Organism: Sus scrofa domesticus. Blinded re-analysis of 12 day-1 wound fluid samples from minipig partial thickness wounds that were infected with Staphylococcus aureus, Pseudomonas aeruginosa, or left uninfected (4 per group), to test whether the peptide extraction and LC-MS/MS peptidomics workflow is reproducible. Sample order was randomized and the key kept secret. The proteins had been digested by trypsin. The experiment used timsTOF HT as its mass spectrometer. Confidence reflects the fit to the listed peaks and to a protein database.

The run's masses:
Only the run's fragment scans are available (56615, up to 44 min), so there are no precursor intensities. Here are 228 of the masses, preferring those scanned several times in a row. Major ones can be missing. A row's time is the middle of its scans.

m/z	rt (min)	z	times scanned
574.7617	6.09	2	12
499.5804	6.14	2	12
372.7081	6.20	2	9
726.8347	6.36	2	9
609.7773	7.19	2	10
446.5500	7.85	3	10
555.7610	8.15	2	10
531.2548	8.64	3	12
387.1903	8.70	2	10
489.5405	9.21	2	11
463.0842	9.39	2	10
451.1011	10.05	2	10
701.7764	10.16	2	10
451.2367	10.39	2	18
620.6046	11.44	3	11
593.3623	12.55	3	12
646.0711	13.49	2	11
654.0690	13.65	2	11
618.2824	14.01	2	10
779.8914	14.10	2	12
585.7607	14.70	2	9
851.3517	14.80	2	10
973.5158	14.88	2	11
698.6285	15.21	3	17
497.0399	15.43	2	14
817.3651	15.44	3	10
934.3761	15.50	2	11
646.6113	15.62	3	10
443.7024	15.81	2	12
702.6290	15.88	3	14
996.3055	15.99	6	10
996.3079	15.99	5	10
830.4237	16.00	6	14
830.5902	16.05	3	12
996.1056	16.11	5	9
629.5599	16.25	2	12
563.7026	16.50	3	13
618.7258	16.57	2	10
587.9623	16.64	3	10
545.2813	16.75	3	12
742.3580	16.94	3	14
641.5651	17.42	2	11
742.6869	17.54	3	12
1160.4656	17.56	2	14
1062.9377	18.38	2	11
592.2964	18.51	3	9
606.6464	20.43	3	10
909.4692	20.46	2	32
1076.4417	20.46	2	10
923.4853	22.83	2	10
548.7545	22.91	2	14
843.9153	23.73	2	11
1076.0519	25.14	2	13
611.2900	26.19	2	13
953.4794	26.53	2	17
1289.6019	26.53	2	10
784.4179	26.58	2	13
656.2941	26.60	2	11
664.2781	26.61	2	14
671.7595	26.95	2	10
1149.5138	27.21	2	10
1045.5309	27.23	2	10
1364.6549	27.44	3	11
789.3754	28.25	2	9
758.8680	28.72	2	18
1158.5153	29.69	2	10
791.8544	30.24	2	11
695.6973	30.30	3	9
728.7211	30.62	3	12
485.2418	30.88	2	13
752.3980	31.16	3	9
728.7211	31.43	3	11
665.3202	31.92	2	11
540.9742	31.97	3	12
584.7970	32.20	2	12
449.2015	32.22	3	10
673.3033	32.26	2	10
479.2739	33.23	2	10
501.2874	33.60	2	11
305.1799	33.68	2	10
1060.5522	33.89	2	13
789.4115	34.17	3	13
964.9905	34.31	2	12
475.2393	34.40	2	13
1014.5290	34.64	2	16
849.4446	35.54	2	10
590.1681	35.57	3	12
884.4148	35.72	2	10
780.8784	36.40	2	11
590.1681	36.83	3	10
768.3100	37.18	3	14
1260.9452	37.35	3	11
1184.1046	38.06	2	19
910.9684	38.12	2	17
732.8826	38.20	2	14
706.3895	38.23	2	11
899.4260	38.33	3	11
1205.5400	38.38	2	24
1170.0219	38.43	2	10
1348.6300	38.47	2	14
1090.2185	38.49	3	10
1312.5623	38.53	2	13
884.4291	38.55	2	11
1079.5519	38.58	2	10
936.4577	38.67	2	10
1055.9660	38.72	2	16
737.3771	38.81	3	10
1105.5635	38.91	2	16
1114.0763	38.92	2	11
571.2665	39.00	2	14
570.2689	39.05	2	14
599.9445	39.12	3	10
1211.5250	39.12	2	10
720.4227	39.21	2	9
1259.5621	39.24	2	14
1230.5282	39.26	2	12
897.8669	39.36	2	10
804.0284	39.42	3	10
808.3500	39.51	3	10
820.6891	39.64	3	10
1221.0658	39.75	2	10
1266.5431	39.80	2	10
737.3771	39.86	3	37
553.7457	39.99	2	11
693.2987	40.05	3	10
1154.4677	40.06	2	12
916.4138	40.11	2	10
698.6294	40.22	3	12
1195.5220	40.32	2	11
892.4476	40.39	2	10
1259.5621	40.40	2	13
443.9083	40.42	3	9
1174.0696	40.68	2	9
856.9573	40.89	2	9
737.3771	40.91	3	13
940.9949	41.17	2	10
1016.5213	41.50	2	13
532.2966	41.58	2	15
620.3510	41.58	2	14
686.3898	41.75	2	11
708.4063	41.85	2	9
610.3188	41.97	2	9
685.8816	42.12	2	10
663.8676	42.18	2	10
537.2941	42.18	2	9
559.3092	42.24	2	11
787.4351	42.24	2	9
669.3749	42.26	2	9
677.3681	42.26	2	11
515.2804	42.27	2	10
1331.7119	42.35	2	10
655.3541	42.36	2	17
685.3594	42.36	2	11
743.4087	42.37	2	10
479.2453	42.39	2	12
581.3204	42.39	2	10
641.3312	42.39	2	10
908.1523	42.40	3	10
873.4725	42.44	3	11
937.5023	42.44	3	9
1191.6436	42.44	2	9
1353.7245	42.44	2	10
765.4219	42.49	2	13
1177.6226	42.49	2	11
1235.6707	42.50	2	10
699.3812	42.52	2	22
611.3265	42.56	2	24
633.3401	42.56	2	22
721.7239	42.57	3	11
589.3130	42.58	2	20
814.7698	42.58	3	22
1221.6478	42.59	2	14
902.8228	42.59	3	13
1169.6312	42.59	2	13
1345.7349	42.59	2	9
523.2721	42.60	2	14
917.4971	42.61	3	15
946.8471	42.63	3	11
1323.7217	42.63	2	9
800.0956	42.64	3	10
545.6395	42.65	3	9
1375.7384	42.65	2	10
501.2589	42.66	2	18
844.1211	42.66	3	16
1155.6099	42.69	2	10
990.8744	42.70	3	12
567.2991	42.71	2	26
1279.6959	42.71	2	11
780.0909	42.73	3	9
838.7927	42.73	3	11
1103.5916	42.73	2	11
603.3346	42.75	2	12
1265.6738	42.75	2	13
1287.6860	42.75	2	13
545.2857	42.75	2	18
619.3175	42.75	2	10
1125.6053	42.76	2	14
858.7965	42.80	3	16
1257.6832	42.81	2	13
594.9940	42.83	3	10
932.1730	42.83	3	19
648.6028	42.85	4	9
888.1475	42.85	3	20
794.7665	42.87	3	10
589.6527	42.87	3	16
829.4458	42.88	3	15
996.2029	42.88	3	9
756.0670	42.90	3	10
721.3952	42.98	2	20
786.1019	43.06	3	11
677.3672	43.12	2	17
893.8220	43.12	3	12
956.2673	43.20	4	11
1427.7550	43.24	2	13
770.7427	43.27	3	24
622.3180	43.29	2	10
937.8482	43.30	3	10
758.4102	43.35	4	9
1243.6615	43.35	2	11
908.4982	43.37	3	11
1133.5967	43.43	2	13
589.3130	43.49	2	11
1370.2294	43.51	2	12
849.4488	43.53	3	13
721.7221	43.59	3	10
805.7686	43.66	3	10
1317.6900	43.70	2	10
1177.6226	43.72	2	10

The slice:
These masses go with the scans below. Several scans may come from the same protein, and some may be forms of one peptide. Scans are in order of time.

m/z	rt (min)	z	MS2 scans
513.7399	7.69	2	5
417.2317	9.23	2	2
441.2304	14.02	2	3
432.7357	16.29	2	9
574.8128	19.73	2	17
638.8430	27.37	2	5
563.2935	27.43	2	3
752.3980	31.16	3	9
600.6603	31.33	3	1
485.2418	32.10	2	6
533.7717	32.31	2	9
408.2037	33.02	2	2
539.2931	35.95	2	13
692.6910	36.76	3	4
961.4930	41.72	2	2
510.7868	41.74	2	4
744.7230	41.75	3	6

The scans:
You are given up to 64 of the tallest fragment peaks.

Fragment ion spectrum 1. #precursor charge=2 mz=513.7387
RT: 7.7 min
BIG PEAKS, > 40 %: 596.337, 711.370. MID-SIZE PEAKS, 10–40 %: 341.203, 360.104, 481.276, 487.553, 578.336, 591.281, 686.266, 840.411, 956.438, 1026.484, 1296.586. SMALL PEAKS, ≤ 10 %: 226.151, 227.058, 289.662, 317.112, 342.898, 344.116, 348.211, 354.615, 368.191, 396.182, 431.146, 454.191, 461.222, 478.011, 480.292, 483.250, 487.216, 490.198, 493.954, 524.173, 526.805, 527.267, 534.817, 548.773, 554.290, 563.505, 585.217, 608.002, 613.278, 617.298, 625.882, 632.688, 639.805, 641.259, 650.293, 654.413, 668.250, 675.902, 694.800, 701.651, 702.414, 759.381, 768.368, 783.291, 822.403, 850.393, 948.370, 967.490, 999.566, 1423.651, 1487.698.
Annotation: y6 (596.34), y7 +D (711.37), y8 +E (840.41), b4 (431.15), b6 +PG (585.22), b7 +T (686.27), y5-H2O (481.28), y6-H2O (578.34), y8-H2O (822.40), b7-H2O (668.25), precursor (1026.48), internal-DED (360.10)
Sequences that fit:
#1 ADEDPGTPKP (confidence 99%)
Protein: Prophenin and tritrpticin precursor (P51524) (or a close relative)

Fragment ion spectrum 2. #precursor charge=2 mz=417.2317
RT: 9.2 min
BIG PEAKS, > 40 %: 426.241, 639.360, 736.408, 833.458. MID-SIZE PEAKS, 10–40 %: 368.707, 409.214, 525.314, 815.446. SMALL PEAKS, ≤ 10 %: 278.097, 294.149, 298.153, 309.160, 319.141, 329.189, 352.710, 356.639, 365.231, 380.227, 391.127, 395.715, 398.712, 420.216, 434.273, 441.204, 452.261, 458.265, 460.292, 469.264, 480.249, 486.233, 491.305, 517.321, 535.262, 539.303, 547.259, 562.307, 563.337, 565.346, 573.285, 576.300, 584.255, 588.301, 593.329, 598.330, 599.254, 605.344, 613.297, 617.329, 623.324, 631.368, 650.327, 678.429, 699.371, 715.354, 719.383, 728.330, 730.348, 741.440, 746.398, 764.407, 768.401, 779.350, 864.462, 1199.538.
Annotation: y3 +GPR (329.19), y4 +P (426.24), y5 +V (525.31), y6 +N (639.36), y7 +P (736.41), y7++ (368.71), b3 +PPN (309.16), b6 +VPG (562.31), y4-NH3 (409.21), y7-NH3 (719.38), precursor (833.46)
Sequences that fit:
#1 PPNVPGPR (confidence 99%)
Protein: Prophenin and tritrpticin precursor (P51524)

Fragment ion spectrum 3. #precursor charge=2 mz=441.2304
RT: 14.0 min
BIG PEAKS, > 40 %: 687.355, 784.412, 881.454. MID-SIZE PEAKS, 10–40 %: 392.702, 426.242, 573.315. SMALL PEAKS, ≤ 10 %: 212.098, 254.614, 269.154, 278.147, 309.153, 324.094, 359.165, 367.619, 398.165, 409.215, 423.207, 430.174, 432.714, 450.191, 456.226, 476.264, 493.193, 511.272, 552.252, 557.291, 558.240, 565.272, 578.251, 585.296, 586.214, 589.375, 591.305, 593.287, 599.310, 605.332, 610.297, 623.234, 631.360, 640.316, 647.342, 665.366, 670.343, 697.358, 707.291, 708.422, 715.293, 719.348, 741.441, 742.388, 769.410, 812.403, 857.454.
Annotation: y4 (426.24), y5 +F (573.32), y6 +N (687.36), y7 +P (784.41), y7++ (392.70), b3 +PPN (309.15), b4 +F (456.23), b6 +PG (610.30), y4-NH3 (409.22), y6-NH3 (670.34), precursor-NH3++ (432.71)
Sequences that fit:
#1 PPNFPGPR (confidence 99%)
Protein: Prophenin and tritrpticin precursor (P51524)

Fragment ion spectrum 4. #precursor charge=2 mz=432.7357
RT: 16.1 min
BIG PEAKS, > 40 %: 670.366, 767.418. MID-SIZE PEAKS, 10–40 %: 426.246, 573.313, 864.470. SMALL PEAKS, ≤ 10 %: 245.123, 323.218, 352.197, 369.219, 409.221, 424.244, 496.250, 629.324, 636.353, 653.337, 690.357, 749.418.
Annotation: y3 +PPR (369.22), y4 +G (426.25), y5 +F (573.31), y6 +P (670.37), y7 +P (767.42), b5 (496.25), b7 +PP (690.36), y3-NH3 (352.20), y4-NH3 (409.22), y6-NH3 (653.34), precursor (864.47)
Sequences that fit:
#1 PPPFGPPR (confidence 99%)
Protein: Prophenin and tritrpticin precursor (P51524)

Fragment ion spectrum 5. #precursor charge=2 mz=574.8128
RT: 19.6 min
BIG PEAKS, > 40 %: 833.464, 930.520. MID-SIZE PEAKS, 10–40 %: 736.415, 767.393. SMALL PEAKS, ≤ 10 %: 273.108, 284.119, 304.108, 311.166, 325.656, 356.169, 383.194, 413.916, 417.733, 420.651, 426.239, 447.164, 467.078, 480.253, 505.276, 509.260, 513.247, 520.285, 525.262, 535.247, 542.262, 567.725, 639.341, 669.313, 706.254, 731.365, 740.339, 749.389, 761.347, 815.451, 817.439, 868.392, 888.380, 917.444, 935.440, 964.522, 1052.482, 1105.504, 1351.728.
Annotation: y4 (426.24), y7 +PNV (736.42), y8 +P (833.46), y9 +P (930.52), internal-PPPNV (505.28)
Sequences that fit:
#1 AFPPPNVPGPR (confidence 45%)
Protein: Prophenin and tritrpticin precursor (P51524), if the peptide is right

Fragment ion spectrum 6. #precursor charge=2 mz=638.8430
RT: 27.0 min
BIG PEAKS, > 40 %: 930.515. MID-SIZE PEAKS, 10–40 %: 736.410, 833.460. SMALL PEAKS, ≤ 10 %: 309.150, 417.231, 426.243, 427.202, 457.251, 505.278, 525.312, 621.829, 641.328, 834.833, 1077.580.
Relative to scan 2, the neutral mass is about 443.22 Da heavier. The peaks in common include that scan's y4, y5 and y7.
Annotation: y4 (426.24), y5 +V (525.31), y7 +PN (736.41), y8 +P (833.46), y8++ (417.23), y9 +P (930.52), y10 +F (1077.58), y9-NH3++ (457.25), b4-NH3 (427.20), internal-PPPNV (505.28)
Sequences that fit:
#1 QAFPPPNVPGPR (confidence 99%)
Protein: Prophenin and tritrpticin precursor (P51524)

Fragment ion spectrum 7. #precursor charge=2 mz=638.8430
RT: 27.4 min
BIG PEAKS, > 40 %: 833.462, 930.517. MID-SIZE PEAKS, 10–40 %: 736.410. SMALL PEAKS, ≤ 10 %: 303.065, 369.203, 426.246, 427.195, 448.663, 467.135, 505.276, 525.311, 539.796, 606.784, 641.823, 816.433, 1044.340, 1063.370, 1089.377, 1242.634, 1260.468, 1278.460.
Same precursor as scan 6 and at about the same time. The peaks in common include scan 6's y4, y5, y7, y8 and y9.
Annotation: y4 (426.25), y5 +V (525.31), y7 +PN (736.41), y8 +P (833.46), y9 +P (930.52), y8-NH3 (816.43), b4-NH3 (427.20), internal-PPPNV (505.28)
Sequences that fit:
#1 QAFPPPNVPGPR (confidence 90%)
Protein: Prophenin and tritrpticin precursor (P51524)

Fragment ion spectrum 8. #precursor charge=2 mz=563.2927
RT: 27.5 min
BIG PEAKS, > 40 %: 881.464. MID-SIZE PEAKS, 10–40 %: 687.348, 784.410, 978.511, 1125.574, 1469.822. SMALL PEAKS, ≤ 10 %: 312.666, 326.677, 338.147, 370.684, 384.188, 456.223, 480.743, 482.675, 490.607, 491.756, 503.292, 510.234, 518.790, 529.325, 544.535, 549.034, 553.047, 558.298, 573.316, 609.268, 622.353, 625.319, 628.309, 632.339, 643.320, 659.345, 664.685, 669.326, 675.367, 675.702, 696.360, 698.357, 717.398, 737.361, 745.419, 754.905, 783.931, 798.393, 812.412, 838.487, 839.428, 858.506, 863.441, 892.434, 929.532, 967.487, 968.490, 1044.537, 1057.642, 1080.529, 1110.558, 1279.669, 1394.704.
Relative to scan 3, this peptide measures about 244.12 Da heavier. Shared peaks include that scan's y5, y6 and y7.
Annotation: y5 (573.32), y6 +N (687.35), y7 +P (784.41), y8 +P (881.46), y9 +P (978.51), y7-NH3++ (384.19), internal-PPNF (456.22)
Sequences that fit:
#1 FPPPNFPGPR (confidence 99%)
Protein: Prophenin and tritrpticin precursor (P51524)

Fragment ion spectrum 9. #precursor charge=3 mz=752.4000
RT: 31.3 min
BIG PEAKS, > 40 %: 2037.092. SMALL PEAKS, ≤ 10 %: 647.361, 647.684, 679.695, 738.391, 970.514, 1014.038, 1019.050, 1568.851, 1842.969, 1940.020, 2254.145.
Annotation: y17 (1842.97), y18 +P (1940.02), y18++ (970.51), y19 +P (2037.09), y19++ (1019.05), y19+++ (679.70), b15 (1568.85)
Sequences that fit:
#1 AFPPPNVPGPRFPPPNFPGPR (confidence 40%)
Protein: Prophenin and tritrpticin precursor (P51524), if the peptide is right

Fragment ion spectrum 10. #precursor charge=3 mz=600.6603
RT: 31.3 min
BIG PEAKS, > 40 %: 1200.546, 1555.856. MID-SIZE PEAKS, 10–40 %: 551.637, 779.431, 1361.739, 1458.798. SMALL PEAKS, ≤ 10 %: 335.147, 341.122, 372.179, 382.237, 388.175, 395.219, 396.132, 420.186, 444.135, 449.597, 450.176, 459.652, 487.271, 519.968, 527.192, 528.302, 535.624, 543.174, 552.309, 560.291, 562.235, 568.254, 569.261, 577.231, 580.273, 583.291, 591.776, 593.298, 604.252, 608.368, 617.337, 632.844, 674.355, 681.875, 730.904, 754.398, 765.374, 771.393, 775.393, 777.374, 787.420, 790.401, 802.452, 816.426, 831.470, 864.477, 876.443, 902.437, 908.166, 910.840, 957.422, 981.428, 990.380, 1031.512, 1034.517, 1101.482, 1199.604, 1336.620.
Annotation: none made
Sequences that fit: no confident match

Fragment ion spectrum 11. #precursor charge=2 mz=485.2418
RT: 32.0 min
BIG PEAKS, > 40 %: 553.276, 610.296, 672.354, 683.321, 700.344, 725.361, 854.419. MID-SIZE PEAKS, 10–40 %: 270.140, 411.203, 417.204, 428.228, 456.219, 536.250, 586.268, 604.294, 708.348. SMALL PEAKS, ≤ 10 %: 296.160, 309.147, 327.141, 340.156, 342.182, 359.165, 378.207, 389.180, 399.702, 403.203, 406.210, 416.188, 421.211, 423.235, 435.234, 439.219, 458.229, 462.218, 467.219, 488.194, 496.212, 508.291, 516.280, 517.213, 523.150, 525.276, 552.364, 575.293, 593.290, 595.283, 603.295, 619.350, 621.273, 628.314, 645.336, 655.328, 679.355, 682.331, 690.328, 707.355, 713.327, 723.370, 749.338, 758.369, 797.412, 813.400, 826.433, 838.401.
Annotation: y3 +PGP (270.14), y6 +PNF (628.31), y7 +P (725.36), b3 +FPP (342.18), b5 +PN (553.28), b6 +F (700.34), b8 +PG (854.42), b5-NH3 (536.25), b6-H2O (682.33), b6-NH3 (683.32), a6 (672.35), internal-PPPN (406.21), internal-PPNFPG (610.30)
Sequences that fit:
#1 FPPPNFPGP (confidence 90%)
#2 PFPPNFPGP (confidence 5%)
Protein: Prophenin and tritrpticin precursor (P51524)

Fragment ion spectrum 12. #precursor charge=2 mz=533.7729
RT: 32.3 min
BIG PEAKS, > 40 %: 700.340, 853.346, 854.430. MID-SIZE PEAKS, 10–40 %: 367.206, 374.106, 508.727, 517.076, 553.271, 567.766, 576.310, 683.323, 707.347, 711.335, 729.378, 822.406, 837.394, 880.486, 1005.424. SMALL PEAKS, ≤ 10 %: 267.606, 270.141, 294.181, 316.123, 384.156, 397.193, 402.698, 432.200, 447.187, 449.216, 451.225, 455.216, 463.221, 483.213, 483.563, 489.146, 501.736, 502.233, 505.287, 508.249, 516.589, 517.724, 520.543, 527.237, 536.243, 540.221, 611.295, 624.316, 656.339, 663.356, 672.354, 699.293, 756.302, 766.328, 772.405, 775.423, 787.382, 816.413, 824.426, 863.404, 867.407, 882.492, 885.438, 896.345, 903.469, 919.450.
Compared with scan 11, this peptide measures about 97.06 Da heavier. Recurring here: that scan's b5 and b6. Shifted by that mass: scan 11's y7 to 822.41 (y8 here).
Annotation: y3 +GPP (270.14), y8 (822.41), y9 +P (919.45), b5 (553.27), b6 +F (700.34), b5-NH3 (536.24), b6-NH3 (683.32), b8-NH3 (837.39)
Sequences that fit:
#1 FPPPNFPGPP (confidence 99%)
Protein: Prophenin and tritrpticin precursor (P51524)

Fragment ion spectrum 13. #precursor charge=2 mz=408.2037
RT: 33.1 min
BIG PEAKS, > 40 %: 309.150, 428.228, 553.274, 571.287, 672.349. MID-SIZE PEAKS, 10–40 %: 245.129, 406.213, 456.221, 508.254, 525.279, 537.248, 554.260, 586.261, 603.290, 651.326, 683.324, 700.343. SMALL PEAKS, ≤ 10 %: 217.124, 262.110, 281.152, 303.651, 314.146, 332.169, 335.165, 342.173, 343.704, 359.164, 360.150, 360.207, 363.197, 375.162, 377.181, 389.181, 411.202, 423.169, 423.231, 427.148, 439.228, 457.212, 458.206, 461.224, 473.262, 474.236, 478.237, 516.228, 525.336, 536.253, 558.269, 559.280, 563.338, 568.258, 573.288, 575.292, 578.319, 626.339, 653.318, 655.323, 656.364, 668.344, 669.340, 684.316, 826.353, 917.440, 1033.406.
Compared with scan 11, this peptide measures about 154.08 Da lighter. Recurring here: that scan's b5 and b6. Moved by the same mass: that scan's y6 to 474.24 (y4 here), y7 to 571.29 (y5 here).
Annotation: y3 +NFP (377.18), y4 +P (474.24), y5 +P (571.29), y6 +P (668.34), b2 +FP (245.13), b4 +PP (439.23), b5 +N (553.27), b6 +F (700.34), y3-NH3 (360.15), y4-H2O (456.22), y4-NH3 (457.21), y5-NH3 (554.26), y6-NH3 (651.33), b5-NH3 (536.25), b6-NH3 (683.32), a5 (525.28), a6 (672.35)
Sequences that fit:
#1 FPPPNFP (confidence 99%)
Protein: Prophenin and tritrpticin precursor (P51524)

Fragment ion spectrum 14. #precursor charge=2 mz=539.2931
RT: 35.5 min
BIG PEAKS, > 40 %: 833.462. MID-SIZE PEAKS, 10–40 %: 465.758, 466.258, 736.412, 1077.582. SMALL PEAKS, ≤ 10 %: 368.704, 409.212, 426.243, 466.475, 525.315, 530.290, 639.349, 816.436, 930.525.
Relative to scan 6, this peptide measures about 199.10 Da lighter. The peaks in common include scan 6's y4, y5, y7, y8 and y9.
Annotation: y4 (426.24), y5 +V (525.32), y6 +N (639.35), y7 +P (736.41), y7++ (368.70), y8 +P (833.46), y9 +P (930.53), y9++ (465.76), y4-NH3 (409.21), y8-NH3 (816.44), precursor-H2O++ (530.29), precursor (1077.58)
Sequences that fit:
#1 FPPPNVPGPR (confidence 99%)
Protein: Prophenin and tritrpticin precursor (P51524)

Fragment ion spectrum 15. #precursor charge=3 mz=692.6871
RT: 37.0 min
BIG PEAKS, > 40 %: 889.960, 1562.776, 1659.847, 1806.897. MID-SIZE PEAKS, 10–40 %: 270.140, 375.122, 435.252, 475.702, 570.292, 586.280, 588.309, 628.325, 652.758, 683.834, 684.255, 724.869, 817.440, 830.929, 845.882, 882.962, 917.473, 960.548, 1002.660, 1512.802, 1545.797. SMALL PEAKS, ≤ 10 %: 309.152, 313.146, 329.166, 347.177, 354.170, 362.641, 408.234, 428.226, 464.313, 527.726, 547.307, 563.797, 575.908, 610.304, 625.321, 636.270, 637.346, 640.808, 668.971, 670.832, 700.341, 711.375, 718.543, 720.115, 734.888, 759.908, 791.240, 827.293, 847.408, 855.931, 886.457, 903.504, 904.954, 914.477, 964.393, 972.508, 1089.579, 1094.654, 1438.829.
Annotation: y3 +PGP (270.14), b6 (700.34), b13++ (724.87), b14 +P (1545.80), b15 +N (1659.85), b16 +F (1806.90), b10-H2O (1089.58), internal-PPN (309.15), internal-PGPR (408.23)
Sequences that fit:
#1 FPPPNFPGPRFPPPNFPGP (confidence 40%)
Protein: Prophenin and tritrpticin precursor (P51524), if the peptide is right

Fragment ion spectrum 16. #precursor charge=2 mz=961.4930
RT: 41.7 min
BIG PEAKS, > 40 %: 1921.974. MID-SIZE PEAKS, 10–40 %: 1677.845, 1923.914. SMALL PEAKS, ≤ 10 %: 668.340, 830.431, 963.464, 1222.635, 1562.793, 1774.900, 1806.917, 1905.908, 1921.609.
Relative to scan 11, this peptide measures about 952.50 Da heavier. Shifted by that mass: scan 11's b8 to 1806.92 (b16 here), y3 to 1222.64 (y11 here), y7 to 1677.85 (y15 here).
Annotation: y6 (668.34), y11 (1222.64), y15 (1677.85), y16 +P (1774.90), b15++ (830.43), b16 +F (1806.92), precursor (1921.97)
Sequences that fit:
#1 FPPPNFPGPRFPPPNFP (confidence 90%)
Protein: Prophenin and tritrpticin precursor (P51524)

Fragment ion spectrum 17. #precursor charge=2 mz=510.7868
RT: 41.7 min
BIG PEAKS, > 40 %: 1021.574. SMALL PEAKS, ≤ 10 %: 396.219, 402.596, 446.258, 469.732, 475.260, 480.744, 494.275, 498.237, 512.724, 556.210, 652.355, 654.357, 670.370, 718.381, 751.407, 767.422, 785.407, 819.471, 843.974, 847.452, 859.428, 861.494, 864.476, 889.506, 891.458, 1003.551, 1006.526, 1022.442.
Against scan 4, the neutral mass is about 156.10 Da heavier. Recurring here: that scan's y6 and y7. Moved by the same mass: that scan's b5 to 652.36 (b6 here).
Annotation: y6 (670.37), y7 +P (767.42), y8 +P (864.48), b6 (652.36), y8-NH3 (847.45)
Sequences that fit:
#1 RPPPFGPPR (confidence 90%)
Protein: Prophenin and tritrpticin precursor (P51524)

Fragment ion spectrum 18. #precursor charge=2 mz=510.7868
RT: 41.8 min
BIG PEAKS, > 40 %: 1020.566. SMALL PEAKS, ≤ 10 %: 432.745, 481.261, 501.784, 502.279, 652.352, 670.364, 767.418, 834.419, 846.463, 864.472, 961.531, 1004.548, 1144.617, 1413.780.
Same precursor as scan 17 and at about the same time. Shared peaks include scan 17's b6, y6, y7 and y8.
Annotation: y6 (670.36), y7 +P (767.42), y8 +P (864.47), y8++ (432.75), b6 (652.35), b8 +PP (846.46), precursor-H2O++ (501.78), precursor-NH3++ (502.28), precursor (1020.57)
Sequences that fit:
#1 RPPPFGPPR (confidence 99%)
Protein: Prophenin and tritrpticin precursor (P51524)

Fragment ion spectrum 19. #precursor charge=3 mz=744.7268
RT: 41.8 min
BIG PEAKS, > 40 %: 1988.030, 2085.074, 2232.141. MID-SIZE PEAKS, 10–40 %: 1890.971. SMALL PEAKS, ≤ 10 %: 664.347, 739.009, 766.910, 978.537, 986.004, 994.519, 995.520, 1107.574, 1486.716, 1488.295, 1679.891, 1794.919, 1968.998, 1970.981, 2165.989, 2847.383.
Compared with scan 8, the neutral mass is about 1106.59 Da heavier. Moved by the same mass: scan 8's y5 to 1679.89 (y15 here), y7 to 1890.97 (y17 here), y8 to 1988.03 (y18 here), y9 to 2085.07 (y19 here).
Annotation: y14++ (766.91), y15 +F (1679.89), y17 +PN (1890.97), y18 +P (1988.03), y18++ (994.52), y19 +P (2085.07), b10 (1107.57), y18-NH3++ (986.00), precursor (2232.14)
Sequences that fit:
#1 FPPPNFPGPRFPPPNFPGPR (confidence 85%)
Protein: Prophenin and tritrpticin precursor (P51524)

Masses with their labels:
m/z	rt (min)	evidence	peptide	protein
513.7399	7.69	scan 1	ADEDPGTPKP	Prophenin and tritrpticin precursor (P51524) (or a close relative)
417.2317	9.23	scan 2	PPNVPGPR	Prophenin and tritrpticin precursor (P51524)
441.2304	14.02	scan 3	PPNFPGPR	Prophenin and tritrpticin precursor (P51524)
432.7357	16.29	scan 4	PPPFGPPR	Prophenin and tritrpticin precursor (P51524)
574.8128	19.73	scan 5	AFPPPNVPGPR (only a guess)	Prophenin and tritrpticin precursor (P51524), if the peptide is right
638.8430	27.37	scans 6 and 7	QAFPPPNVPGPR	Prophenin and tritrpticin precursor (P51524)
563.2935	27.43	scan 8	FPPPNFPGPR	Prophenin and tritrpticin precursor (P51524)
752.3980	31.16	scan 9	AFPPPNVPGPRFPPPNFPGPR (only a guess)	Prophenin and tritrpticin precursor (P51524), if the peptide is right
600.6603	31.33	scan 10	no label	-
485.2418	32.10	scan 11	FPPPNFPGP	Prophenin and tritrpticin precursor (P51524)
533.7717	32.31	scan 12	FPPPNFPGPP	Prophenin and tritrpticin precursor (P51524)
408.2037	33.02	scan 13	FPPPNFP	Prophenin and tritrpticin precursor (P51524)
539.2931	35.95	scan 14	FPPPNVPGPR	Prophenin and tritrpticin precursor (P51524)
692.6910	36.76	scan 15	FPPPNFPGPRFPPPNFPGP (only a guess)	Prophenin and tritrpticin precursor (P51524), if the peptide is right
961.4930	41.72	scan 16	FPPPNFPGPRFPPPNFP	Prophenin and tritrpticin precursor (P51524)
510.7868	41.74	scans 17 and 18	RPPPFGPPR	Prophenin and tritrpticin precursor (P51524)
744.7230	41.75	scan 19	FPPPNFPGPRFPPPNFPGPR	Prophenin and tritrpticin precursor (P51524)

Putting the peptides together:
- Scans 1, 2, 3, 4, 6, 7, 8, 11, 12, 13, 14, 16, 17, 18 and 19: 13 peptides of Prophenin and tritrpticin precursor (P51524). These scans cover residues 50-59, 130-161, 172-181 and 199-207 of its 212 residues. 1 of the peptides could also come from a close relative. Scans 5, 9 and 15 may belong here too.